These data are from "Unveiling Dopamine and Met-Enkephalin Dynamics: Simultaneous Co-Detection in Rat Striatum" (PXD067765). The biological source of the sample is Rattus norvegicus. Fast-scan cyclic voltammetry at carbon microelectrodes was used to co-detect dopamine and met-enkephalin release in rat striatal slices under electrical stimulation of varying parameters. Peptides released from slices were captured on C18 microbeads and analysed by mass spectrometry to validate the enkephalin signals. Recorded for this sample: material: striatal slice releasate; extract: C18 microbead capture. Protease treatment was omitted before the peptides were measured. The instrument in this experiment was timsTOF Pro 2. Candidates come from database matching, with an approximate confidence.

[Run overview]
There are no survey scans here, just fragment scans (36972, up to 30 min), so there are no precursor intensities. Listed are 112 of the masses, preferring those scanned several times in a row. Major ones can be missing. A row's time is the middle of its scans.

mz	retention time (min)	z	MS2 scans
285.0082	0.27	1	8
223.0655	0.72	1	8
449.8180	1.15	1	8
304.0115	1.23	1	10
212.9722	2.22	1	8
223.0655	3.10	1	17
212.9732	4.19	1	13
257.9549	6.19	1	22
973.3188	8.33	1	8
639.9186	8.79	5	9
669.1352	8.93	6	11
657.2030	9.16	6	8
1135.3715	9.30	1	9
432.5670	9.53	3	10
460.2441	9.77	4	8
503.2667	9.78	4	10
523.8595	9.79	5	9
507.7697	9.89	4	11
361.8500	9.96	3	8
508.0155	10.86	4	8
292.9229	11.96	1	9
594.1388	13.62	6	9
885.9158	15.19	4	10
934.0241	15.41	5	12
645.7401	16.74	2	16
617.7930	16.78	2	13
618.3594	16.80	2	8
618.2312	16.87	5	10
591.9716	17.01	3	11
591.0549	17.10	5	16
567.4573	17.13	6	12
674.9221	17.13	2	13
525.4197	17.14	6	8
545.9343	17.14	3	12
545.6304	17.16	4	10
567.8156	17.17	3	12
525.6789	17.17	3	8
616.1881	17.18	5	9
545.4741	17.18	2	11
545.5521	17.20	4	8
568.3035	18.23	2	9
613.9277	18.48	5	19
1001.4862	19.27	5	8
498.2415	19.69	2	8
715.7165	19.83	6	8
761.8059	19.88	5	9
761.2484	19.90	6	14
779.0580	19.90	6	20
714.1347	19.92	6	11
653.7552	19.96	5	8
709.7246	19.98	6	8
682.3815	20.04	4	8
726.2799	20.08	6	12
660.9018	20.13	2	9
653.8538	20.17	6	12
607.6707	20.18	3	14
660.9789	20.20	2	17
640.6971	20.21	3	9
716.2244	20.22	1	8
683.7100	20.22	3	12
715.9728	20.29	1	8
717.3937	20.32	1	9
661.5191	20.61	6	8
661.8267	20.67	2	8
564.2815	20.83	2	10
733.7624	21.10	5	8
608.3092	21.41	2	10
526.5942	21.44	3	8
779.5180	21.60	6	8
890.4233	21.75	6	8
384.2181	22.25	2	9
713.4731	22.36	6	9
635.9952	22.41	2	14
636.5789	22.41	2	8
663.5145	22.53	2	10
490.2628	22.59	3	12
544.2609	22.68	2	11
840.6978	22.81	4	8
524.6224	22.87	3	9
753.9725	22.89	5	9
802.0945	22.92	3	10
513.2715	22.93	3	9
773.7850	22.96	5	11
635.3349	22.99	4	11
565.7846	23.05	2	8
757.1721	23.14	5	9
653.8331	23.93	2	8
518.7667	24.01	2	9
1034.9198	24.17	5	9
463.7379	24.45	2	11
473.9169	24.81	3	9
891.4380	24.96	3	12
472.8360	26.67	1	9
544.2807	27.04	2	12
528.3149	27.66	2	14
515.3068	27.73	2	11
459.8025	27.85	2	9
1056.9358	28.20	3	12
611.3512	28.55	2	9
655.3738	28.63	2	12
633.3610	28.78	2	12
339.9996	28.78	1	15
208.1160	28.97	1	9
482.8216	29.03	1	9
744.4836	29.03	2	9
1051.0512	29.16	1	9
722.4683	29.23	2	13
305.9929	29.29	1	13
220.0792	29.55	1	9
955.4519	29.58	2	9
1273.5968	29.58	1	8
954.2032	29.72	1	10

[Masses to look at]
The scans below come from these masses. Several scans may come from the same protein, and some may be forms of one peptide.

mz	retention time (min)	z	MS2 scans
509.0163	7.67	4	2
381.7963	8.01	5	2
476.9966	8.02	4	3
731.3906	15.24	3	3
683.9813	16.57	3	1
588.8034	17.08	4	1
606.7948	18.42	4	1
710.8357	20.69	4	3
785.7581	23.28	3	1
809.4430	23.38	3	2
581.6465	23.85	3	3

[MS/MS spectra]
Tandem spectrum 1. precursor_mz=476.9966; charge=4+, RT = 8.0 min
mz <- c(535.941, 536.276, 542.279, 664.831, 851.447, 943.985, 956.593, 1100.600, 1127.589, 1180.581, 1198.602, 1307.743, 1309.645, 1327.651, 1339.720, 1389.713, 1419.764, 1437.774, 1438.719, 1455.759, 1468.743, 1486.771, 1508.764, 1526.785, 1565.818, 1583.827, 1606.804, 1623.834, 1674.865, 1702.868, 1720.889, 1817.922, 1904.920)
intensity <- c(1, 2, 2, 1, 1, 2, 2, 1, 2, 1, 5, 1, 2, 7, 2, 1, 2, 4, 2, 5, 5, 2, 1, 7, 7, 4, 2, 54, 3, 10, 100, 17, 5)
Top hit: SPPPAKEAARTKEKEEH (near certain)
From: NAD-dependent protein deacetylase sirtuin-2 (Sirt2, Q5RJQ4)
Fragment matches:
y9	1127.589
y10-H2O	1180.581
y10	1198.602
y11-H2O	1309.645
y11	1327.651
y12-NH3	1438.719
y12	1455.759
y13-H2O	1508.764
y13	1526.785
y14-NH3	1606.804
y14	1623.834
y15-H2O	1702.868
y15	1720.889
y16	1817.922

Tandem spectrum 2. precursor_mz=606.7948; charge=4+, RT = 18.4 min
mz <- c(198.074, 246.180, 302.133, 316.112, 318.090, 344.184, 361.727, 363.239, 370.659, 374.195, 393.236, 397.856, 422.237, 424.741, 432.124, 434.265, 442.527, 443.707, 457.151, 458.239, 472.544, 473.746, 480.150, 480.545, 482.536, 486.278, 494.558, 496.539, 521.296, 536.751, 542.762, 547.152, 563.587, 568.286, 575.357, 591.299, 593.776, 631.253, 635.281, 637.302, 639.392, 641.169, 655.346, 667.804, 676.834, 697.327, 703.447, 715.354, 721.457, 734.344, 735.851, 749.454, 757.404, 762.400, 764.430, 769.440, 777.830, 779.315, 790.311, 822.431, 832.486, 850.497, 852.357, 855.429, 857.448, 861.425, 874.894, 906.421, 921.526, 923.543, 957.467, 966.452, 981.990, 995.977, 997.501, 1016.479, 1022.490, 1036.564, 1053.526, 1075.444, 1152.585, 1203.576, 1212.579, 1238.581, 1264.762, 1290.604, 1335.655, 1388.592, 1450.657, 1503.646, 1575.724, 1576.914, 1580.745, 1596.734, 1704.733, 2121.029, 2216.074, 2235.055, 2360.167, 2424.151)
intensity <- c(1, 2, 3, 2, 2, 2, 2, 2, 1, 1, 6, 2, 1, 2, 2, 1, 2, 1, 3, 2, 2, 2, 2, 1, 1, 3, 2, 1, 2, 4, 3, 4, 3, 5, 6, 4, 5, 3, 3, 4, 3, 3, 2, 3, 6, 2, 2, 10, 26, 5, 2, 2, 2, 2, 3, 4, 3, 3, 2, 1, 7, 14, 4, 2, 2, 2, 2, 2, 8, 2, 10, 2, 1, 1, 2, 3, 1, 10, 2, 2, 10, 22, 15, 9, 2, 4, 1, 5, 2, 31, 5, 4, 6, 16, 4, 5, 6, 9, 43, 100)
Top hit: [Acetyl]-M[Oxidation]IKHFLEDNSDDAELSKFVK (near certain)
From: Septin-4 (Septin4, A0A096MJN4)
Fragment matches:
y2	246.180
DAE internal	316.112
SDD internal	318.090
y3	393.236
b8++	536.751
b4	568.286
b9++	593.776
b16+++	635.281
b10++	637.302
y12-H2O++	667.804
y12++	676.834
b5-H2O	697.327
y6-H2O	703.447
b5	715.354
y6	721.457
y13++	734.344
b6-CH4SO	764.430
b13-NH3++	779.315
y7-H2O	832.486
y7	850.497
b14++	852.357
y15++	855.429
y8	921.526
b7	957.467
y17++	997.501
b17++	1016.479
y9	1036.564
prec++	1212.579
y11	1238.581
y12-NH3	1335.655
b11	1388.592
y13-NH3	1450.657
b12	1503.646
y14	1596.734
y19	2235.055
prec	2424.151

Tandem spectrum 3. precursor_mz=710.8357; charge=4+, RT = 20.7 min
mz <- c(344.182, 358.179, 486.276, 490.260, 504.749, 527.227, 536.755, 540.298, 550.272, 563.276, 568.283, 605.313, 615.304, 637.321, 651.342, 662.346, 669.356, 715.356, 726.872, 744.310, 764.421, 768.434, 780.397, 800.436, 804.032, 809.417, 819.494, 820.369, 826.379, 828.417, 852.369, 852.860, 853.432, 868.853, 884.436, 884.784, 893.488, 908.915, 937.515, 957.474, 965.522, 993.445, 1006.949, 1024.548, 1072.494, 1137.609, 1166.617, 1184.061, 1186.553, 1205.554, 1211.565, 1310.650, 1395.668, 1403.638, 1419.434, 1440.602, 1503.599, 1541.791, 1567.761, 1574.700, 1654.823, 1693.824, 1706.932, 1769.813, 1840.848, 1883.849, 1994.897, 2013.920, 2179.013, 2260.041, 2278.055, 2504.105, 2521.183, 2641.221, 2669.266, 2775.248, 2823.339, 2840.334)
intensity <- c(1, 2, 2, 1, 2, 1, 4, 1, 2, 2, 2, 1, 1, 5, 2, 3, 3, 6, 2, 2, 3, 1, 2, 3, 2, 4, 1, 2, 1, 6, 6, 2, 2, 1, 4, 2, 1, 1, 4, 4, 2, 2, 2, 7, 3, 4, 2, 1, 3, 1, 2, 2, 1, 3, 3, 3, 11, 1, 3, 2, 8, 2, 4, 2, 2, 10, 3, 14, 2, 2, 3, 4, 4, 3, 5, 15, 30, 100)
Compared with scan 2, the neutral mass is about 416.16 Da heavier. Shared peaks include scan 2's b4, b5, b7, b8++ and b14++. Shifted by that mass: scan 2's y2 to 662.346 (y6 here), y3 to 809.417 (y7 here), y6 to 1137.609 (y10 here).
Top hit: [Acetyl]-M[Oxidation]IKHFLEDNSDDAELSKFVKDFPG (near certain)
From: Septin-4 (Septin4, A0A096MJN4)
Fragment matches:
b5++	358.179
FVKD internal	490.260
b8++	536.755
a4	540.298
b4-H2O	550.272
y5	563.276
b4	568.283
y6	662.346
y12++	669.356
b5	715.356
y13++	726.872
a6	800.436
y21+++	804.032
y7	809.417
b6	828.417
b14++	852.369
b14++ iso1	852.860
y23+++	884.436
y23+++ iso1	884.784
b7-CH4SO	893.488
b15++	908.915
y8	937.515
b7	957.474
y18++	1006.949
y9	1024.548
b8	1072.494
y10	1137.609
b9	1186.553
y21++	1205.554
b12	1503.599
y14	1567.761
b13	1574.700
y15	1654.823
y17	1883.849
y18-H2O	1994.897
b17-H2O	2013.920
b18	2179.013
b19-H2O	2260.041
b19	2278.055
b21-NH3	2504.105
b21	2521.183
prec	2840.334

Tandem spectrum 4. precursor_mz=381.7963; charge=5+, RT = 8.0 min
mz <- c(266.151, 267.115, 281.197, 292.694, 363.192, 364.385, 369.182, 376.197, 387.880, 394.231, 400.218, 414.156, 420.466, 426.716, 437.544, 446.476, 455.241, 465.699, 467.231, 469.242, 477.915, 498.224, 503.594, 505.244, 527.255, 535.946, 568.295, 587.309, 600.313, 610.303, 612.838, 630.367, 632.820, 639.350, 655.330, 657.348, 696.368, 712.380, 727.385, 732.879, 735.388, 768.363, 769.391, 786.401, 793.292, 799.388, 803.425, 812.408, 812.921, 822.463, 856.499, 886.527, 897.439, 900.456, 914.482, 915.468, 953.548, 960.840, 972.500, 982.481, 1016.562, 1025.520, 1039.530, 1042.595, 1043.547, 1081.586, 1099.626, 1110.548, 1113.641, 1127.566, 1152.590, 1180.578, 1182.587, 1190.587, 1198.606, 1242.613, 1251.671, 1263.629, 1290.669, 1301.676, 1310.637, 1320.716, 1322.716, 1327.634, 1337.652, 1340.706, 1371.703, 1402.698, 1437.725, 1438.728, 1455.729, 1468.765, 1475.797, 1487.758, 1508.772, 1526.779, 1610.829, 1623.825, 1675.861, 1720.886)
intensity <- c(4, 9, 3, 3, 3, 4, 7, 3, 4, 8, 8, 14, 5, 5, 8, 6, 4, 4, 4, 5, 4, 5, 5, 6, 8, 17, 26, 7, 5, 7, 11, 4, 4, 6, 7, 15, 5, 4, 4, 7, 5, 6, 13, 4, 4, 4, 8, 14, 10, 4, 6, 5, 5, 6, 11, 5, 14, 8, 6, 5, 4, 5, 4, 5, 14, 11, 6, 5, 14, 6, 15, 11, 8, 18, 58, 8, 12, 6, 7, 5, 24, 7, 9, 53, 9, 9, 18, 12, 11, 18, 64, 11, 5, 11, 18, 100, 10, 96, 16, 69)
Same neutral mass as scan 1, in a different charge state and at about the same time. Shared peaks include that scan's y9, y10, y11, y12, y13, y14 and y15.
Top hit: SPPPAKEAARTKEKEEH (very likely)
From: NAD-dependent protein deacetylase sirtuin-2 (Sirt2, Q5RJQ4)
Fragment matches:
PPA internal	266.151
y2-H2O	267.115
PPPA internal	363.192
y10+++	400.218
y3	414.156
b13+++	455.241
PAKEAA internal	568.295
y11-H2O++	655.330
y6	799.388
y14-H2O++	803.425
y14++	812.408
y14++ iso1	812.921
y7	900.456
y8-NH3	1039.530
y9-NH3	1110.548
y9	1127.566
y10-H2O	1180.578
y10	1198.606
y11-NH3	1310.637
y11	1327.634
y12-H2O	1437.725
y12-NH3	1438.728
y12	1455.729
y13-H2O	1508.772
y13	1526.779
y14	1623.825
y15	1720.886

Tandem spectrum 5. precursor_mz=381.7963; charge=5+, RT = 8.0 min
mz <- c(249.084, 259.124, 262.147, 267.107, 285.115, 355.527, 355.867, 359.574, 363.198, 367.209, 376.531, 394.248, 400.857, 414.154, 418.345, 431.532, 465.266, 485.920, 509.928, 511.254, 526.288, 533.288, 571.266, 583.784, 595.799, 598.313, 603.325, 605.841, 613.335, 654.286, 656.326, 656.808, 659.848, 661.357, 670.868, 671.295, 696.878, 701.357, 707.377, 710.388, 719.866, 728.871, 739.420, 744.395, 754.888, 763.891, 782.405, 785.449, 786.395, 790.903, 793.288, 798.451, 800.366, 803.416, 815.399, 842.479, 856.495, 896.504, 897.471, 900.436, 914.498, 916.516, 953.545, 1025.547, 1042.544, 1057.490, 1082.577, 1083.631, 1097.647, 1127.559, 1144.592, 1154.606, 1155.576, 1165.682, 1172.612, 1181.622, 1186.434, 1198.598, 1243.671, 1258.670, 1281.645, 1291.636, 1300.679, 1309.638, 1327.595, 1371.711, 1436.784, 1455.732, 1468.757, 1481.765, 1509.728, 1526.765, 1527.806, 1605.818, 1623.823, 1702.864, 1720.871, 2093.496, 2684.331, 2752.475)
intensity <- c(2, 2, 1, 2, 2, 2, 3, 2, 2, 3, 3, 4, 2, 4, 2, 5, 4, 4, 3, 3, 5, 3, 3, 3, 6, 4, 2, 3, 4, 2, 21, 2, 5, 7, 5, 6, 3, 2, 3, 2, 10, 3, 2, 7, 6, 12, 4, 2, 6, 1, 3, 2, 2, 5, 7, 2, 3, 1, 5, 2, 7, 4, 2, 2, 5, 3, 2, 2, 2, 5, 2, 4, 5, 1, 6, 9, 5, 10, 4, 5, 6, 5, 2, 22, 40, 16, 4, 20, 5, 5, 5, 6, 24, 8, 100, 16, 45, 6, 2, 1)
The same precursor as scan 4 and at about the same time. Shared peaks include that scan's y3, y7, y9, y10, y12, y13, y14 and y15.
Top hit: SPPPAKEAARTKEKEEH (near certain)
From: NAD-dependent protein deacetylase sirtuin-2 (Sirt2, Q5RJQ4)
Fragment matches:
y2-H2O	267.107
y2	285.115
PPPA internal	363.198
y9+++	376.531
y3	414.154
y12+++	485.920
y5	671.295
b7	707.377
y12-NH3++	719.866
y13-H2O++	754.888
y13++	763.891
y14-H2O++	803.416
y7	900.436
y9	1127.559
y10	1198.598
y11-H2O	1309.638
y12	1455.732
y13-NH3	1509.728
y13	1526.765
y14-H2O	1605.818
y14	1623.823
y15-H2O	1702.864
y15	1720.871

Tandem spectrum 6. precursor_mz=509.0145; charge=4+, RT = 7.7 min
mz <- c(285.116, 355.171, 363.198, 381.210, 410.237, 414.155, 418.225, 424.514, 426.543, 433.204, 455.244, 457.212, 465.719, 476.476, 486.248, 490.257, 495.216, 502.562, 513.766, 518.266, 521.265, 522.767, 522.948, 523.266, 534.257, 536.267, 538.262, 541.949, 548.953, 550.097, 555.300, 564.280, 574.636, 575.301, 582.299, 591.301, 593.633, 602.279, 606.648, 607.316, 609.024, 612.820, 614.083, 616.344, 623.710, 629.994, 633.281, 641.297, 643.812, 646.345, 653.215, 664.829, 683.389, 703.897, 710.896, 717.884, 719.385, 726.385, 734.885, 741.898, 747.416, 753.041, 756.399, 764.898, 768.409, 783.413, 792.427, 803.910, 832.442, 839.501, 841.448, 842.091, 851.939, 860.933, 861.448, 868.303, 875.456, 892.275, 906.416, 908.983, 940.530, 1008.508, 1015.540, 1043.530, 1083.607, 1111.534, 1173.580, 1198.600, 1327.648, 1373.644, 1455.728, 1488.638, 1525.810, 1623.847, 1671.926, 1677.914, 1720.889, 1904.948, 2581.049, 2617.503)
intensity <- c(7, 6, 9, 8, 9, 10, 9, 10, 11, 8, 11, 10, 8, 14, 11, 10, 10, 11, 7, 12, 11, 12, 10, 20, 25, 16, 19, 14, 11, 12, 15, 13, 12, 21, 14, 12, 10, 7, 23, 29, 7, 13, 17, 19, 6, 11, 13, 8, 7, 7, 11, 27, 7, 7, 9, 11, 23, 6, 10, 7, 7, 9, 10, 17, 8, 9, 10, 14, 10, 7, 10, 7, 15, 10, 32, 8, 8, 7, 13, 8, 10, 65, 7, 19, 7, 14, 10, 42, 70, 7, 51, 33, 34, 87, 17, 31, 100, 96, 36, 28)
Against scan 1, this peptide measures about 128.07 Da heavier. The peaks in common include scan 1's y10, y11, y12, y14 and y15.
Top hit: KSPPPAKEAARTKEKEEH (very likely)
From: NAD-dependent protein deacetylase sirtuin-2 (Sirt2, Q5RJQ4)
Fragment matches:
y2	285.116
PPPA internal	363.198
b4	410.237
y3	414.155
b8++	418.225
y16++++	455.244
b5-NH3	490.257
y14+++	541.949
y9-H2O++	555.300
y9++	564.280
y10-NH3++	591.301
y16+++	606.648
y12-H2O++	719.385
y14-NH3++	803.910
y15-H2O++	851.939
y15++	860.933
y10	1198.600
y11	1327.648
y12	1455.728
y14	1623.847
y15	1720.889
y17	1904.948

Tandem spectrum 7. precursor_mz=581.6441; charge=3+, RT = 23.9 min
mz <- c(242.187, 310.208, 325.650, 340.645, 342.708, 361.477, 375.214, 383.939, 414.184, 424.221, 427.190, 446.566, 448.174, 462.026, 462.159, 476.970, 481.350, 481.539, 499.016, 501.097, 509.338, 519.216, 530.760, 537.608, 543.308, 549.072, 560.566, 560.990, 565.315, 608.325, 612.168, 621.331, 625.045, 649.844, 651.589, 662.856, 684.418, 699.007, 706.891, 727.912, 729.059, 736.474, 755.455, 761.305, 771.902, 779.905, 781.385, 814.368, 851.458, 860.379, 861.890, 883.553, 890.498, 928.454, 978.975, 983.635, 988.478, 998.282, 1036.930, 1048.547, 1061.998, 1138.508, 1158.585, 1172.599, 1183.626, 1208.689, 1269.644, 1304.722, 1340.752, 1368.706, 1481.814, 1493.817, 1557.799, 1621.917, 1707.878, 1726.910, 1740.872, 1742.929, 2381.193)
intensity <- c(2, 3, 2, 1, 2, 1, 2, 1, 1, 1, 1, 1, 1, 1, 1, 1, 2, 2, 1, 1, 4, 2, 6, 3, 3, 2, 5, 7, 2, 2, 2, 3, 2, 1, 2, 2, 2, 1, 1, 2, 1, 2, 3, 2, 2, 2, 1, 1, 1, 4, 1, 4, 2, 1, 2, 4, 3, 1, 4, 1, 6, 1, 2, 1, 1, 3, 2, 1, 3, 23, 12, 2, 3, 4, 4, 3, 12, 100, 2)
Top hit: GKDM[Oxidation]ANQVKAPLVLKD (near certain)
From: Parkinson disease protein 7 homolog (Park7, O88767)
Fragment matches:
PLV internal	310.208
y6++	342.708
y3	375.214
b4	448.174
b5	519.216
y6	684.418
y7	755.455
b7	761.305
b8	860.379
y8	883.553
b9	988.478
b12	1269.644
b13-CH4SO	1304.722
b13	1368.706
b14	1481.814
y14-CH4SO	1493.817
y14	1557.799
y15-CH4SO	1621.917
prec	1742.929

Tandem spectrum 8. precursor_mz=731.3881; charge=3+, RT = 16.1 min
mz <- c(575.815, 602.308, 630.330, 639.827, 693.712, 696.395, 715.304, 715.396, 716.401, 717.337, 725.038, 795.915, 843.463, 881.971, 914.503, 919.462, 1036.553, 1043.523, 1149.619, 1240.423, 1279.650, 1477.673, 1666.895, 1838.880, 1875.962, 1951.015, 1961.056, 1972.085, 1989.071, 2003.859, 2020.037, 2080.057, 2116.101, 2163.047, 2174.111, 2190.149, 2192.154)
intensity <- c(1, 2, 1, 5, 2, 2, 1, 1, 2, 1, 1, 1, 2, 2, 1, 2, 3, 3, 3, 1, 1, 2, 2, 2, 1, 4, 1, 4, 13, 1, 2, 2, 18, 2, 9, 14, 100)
Top hit: [Acetyl]-AKIAKTHEDIEAQIREIQG (near certain)
From: Splicing factor 3B subunit 1 (Sf3b1, G3V7T6)
Fragment matches:
y5	602.308
b11++	639.827
y18+++	693.712
y6	715.396
b14++	795.915
y7	843.463
y8	914.503
y16++	919.462
b9	1036.553
y9	1043.523
b10	1149.619
b16	1875.962
y17	1951.015
a17	1961.056
b17-NH3	1972.085
b17	1989.071
prec	2192.154

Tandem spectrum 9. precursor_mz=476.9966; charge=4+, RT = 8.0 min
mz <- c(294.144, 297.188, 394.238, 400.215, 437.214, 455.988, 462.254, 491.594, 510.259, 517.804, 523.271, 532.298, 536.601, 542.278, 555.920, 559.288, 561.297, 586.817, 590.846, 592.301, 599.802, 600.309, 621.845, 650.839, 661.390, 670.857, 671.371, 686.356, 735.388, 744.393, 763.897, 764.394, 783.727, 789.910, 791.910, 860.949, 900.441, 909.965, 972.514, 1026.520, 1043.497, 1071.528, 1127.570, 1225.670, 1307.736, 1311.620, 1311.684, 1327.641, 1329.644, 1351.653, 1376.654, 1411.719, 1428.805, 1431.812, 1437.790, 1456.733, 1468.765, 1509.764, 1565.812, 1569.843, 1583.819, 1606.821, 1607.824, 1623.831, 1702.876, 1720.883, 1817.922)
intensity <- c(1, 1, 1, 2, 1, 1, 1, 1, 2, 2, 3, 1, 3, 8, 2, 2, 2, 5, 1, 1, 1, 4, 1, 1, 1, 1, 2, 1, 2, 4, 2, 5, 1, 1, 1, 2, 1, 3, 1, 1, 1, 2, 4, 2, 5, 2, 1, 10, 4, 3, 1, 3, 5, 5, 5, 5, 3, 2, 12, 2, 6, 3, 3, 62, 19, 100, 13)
The same precursor as scan 1 and at about the same time. Recurring here: scan 1's y9, y11, y14, y15 and y16.
Top hit: SPPPAKEAARTKEKEEH (near certain)
From: NAD-dependent protein deacetylase sirtuin-2 (Sirt2, Q5RJQ4)
Fragment matches:
PAK internal	297.188
PPAK internal	394.238
y10+++	400.215
b6-NH3	561.297
y10++	599.802
y13++	763.897
y15++	860.949
y7	900.441
y9	1127.570
y11	1327.641
y13-NH3	1509.764
y14-NH3	1606.821
y14-NH3 iso1	1607.824
y14	1623.831
y15-H2O	1702.876
y15	1720.883
y16	1817.922

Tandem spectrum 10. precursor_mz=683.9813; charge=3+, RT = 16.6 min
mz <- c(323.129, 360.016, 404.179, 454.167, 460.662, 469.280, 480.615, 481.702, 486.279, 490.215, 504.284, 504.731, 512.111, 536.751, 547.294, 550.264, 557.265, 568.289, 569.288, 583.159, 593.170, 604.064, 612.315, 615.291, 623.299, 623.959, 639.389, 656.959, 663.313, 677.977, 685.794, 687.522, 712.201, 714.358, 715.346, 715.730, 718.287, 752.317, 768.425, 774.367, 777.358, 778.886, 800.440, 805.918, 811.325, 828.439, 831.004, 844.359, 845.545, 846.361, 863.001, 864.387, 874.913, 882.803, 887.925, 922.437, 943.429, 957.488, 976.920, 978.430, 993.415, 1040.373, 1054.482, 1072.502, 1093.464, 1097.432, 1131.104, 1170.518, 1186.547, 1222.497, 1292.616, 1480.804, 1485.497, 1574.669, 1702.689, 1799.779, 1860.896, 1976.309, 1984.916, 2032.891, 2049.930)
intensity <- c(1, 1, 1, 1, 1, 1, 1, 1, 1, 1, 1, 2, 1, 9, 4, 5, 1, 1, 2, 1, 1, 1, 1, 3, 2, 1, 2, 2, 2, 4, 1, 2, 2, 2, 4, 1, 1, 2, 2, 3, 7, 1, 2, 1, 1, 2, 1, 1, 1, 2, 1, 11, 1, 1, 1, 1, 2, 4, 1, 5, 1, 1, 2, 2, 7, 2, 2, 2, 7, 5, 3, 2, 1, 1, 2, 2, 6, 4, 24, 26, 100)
Compared with scan 2, the neutral mass is about 374.23 Da lighter. Recurring here: that scan's b4, b5, b7 and b8++. Shifted by that mass: scan 2's y14 to 1222.497 (y11 here).
Top hit: [Acetyl]-M[Oxidation]IKHFLEDNSDDAELSK (near certain)
From: Septin-4 (Septin4, A0A096MJN4)
Fragment matches:
b4-CH4SO	504.284
b8++	536.751
b4	568.289
prec-H2O+++	677.977
b11-H2O++	685.794
b5	715.346
b12++	752.317
y7	777.358
a6	800.440
b6	828.439
y8	864.387
y16-NH3++	922.437
b7	957.488
y9	978.430
b8-H2O	1054.482
b8	1072.502
y10	1093.464
b9	1186.547
y11	1222.497
b13	1574.669
b15-NH3	1799.779
y16	1860.896
prec	2049.930

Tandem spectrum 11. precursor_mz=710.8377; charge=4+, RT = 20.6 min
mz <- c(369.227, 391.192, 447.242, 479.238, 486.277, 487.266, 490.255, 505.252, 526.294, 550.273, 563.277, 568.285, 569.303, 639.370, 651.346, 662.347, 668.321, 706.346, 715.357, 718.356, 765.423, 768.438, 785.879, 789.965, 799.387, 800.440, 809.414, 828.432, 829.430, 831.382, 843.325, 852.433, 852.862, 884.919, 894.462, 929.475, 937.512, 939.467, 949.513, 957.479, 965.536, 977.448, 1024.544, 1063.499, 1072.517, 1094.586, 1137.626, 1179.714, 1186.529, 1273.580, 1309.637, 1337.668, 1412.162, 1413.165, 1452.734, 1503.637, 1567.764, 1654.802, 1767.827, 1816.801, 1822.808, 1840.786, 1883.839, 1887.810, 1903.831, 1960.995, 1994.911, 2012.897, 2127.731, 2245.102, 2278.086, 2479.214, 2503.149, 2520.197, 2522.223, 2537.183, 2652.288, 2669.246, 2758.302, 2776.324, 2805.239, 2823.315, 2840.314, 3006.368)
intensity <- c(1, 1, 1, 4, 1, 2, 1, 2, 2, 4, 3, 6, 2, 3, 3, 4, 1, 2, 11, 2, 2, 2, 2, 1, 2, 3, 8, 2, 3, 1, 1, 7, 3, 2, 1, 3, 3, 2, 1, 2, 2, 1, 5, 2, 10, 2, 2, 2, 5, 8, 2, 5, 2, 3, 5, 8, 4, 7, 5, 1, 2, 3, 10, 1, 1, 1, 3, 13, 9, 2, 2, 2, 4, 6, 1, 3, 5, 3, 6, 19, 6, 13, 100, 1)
Same precursor as scan 3 and at about the same time. Shared peaks include that scan's y6, y7, y8, y9, y10, y14, y15 and y17.
Top hit: [Acetyl]-M[Oxidation]IKHFLEDNSDDAELSKFVKDFPG (near certain)
From: Septin-4 (Septin4, A0A096MJN4)
Fragment matches:
KDF internal	391.192
b7++	479.238
b4-H2O	550.273
y5	563.277
b4	568.285
y6	662.347
prec-H2O++++	706.346
b5	715.357
y13-NH3++	718.356
a6	800.440
y7	809.414
b6	828.432
y16++	884.919
a7	929.475
y8	937.512
b7-H2O	939.467
b7	957.479
y9	1024.544
y19++	1063.499
b8	1072.517
y10	1137.626
b9	1186.529
b10	1273.580
y13	1452.734
b12	1503.637
y14	1567.764
y15	1654.802
b15	1816.801
y17	1883.839
b16	1903.831
y18-H2O	1994.911
y18	2012.897
b19	2278.086
b21-H2O	2503.149
y22-H2O	2520.197
prec	2840.314

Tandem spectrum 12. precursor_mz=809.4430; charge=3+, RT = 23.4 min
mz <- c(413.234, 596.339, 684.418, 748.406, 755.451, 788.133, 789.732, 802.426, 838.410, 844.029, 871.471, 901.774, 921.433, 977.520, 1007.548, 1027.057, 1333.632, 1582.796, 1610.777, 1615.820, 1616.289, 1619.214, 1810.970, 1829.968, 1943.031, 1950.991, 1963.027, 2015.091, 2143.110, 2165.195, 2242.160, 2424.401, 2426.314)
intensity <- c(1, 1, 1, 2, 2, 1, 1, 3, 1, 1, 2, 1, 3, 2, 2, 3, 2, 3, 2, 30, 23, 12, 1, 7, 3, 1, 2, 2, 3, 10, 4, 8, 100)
Compared with scan 7, this peptide measures about 683.40 Da heavier. Recurring here: scan 7's y6 and y7. Shifted by that mass: scan 7's b14 to 2165.195 (b21 here).
Top hit: AIVEALSGKDM[Oxidation]ANQVKAPLVLKD (very likely)
From: Parkinson disease protein 7 homolog (Park7, O88767)
Fragment matches:
b4	413.234
y6	684.418
y7	755.451
y19++	1007.548
y17	1829.968
y18	1943.031
y20	2143.110
b21	2165.195
y21	2242.160
prec	2426.314

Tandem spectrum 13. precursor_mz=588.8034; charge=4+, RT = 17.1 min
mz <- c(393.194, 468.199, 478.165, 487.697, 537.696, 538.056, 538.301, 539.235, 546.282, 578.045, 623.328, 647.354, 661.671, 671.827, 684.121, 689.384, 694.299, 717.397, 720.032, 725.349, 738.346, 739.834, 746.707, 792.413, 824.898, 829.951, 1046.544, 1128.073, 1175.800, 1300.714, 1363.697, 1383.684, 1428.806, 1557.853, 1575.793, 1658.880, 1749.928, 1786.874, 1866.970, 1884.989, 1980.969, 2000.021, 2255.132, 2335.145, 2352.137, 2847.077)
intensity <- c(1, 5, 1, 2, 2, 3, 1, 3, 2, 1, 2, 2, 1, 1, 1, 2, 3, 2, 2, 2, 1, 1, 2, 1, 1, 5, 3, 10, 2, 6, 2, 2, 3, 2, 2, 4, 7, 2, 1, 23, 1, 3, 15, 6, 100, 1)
Top hit: PPGTDPETEKLIREKDEELR (very likely)
From: Septin-4 (Septin4, A0A096MJN4)
Fragment matches:
PGTDP internal	468.199
y4	546.282
b7	694.299
y18+++	720.032
y13++	829.951
y19++	1128.073
y10	1300.714
y11	1428.806
y12	1557.853
y13	1658.880
y15-H2O	1866.970
y15	1884.989
y16	2000.021
y19	2255.132

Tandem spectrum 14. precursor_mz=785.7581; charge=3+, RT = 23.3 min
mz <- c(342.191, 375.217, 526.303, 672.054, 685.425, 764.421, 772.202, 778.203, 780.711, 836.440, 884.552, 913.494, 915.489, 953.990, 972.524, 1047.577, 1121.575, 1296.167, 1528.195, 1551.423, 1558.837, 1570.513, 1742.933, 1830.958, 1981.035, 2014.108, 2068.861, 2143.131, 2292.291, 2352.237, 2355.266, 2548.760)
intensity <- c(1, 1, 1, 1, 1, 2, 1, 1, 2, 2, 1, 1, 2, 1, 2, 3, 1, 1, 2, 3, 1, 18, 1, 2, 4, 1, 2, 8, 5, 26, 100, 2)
Top hit: IVEALSGKDM[Oxidation]ANQVKAPLVLKD (very likely)
From: Parkinson disease protein 7 homolog (Park7, O88767)
Fragment matches:
b3	342.191
y3	375.217
b5	526.303
prec-CH4SO+++	764.421
b16++	836.440
b9	913.494
y17++	915.489
b20++	1047.577
y21++	1121.575
y16	1742.933
b19	1981.035
y19	2014.108
y20	2143.131
prec	2355.266

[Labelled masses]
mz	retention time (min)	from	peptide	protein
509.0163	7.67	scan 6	KSPPPAKEAARTKEKEEH	Sirt2
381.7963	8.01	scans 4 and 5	SPPPAKEAARTKEKEEH	Sirt2
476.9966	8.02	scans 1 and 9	SPPPAKEAARTKEKEEH	Sirt2
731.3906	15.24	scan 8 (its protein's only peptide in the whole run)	[Acetyl]-AKIAKTHEDIEAQIREIQG	Sf3b1 (rests on one peptide)
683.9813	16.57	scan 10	[Acetyl]-M[Oxidation]IKHFLEDNSDDAELSK	Septin4
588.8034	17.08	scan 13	PPGTDPETEKLIREKDEELR	Septin4
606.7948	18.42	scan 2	[Acetyl]-M[Oxidation]IKHFLEDNSDDAELSKFVK	Septin4
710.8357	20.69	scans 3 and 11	[Acetyl]-M[Oxidation]IKHFLEDNSDDAELSKFVKDFPG	Septin4
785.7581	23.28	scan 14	IVEALSGKDM[Oxidation]ANQVKAPLVLKD	Park7
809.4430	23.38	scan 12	AIVEALSGKDM[Oxidation]ANQVKAPLVLKD	Park7
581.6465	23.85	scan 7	GKDM[Oxidation]ANQVKAPLVLKD	Park7

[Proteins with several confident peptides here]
- Scans 1, 4, 5, 6 and 9: 2 peptides of NAD-dependent protein deacetylase sirtuin-2 (Sirt2, Q5RJQ4). These scans cover residues 333-350 of its 350 residues.
- Scans 2, 3, 10, 11 and 13: 4 peptides of Septin-4 (Septin4, A0A096MJN4). These scans cover residues 1-24 and 423-442 of its 459 residues.
- Scans 7, 12 and 14: 3 peptides of Parkinson disease protein 7 homolog (Park7, O88767). These scans cover residues 167-189 of its 189 residues.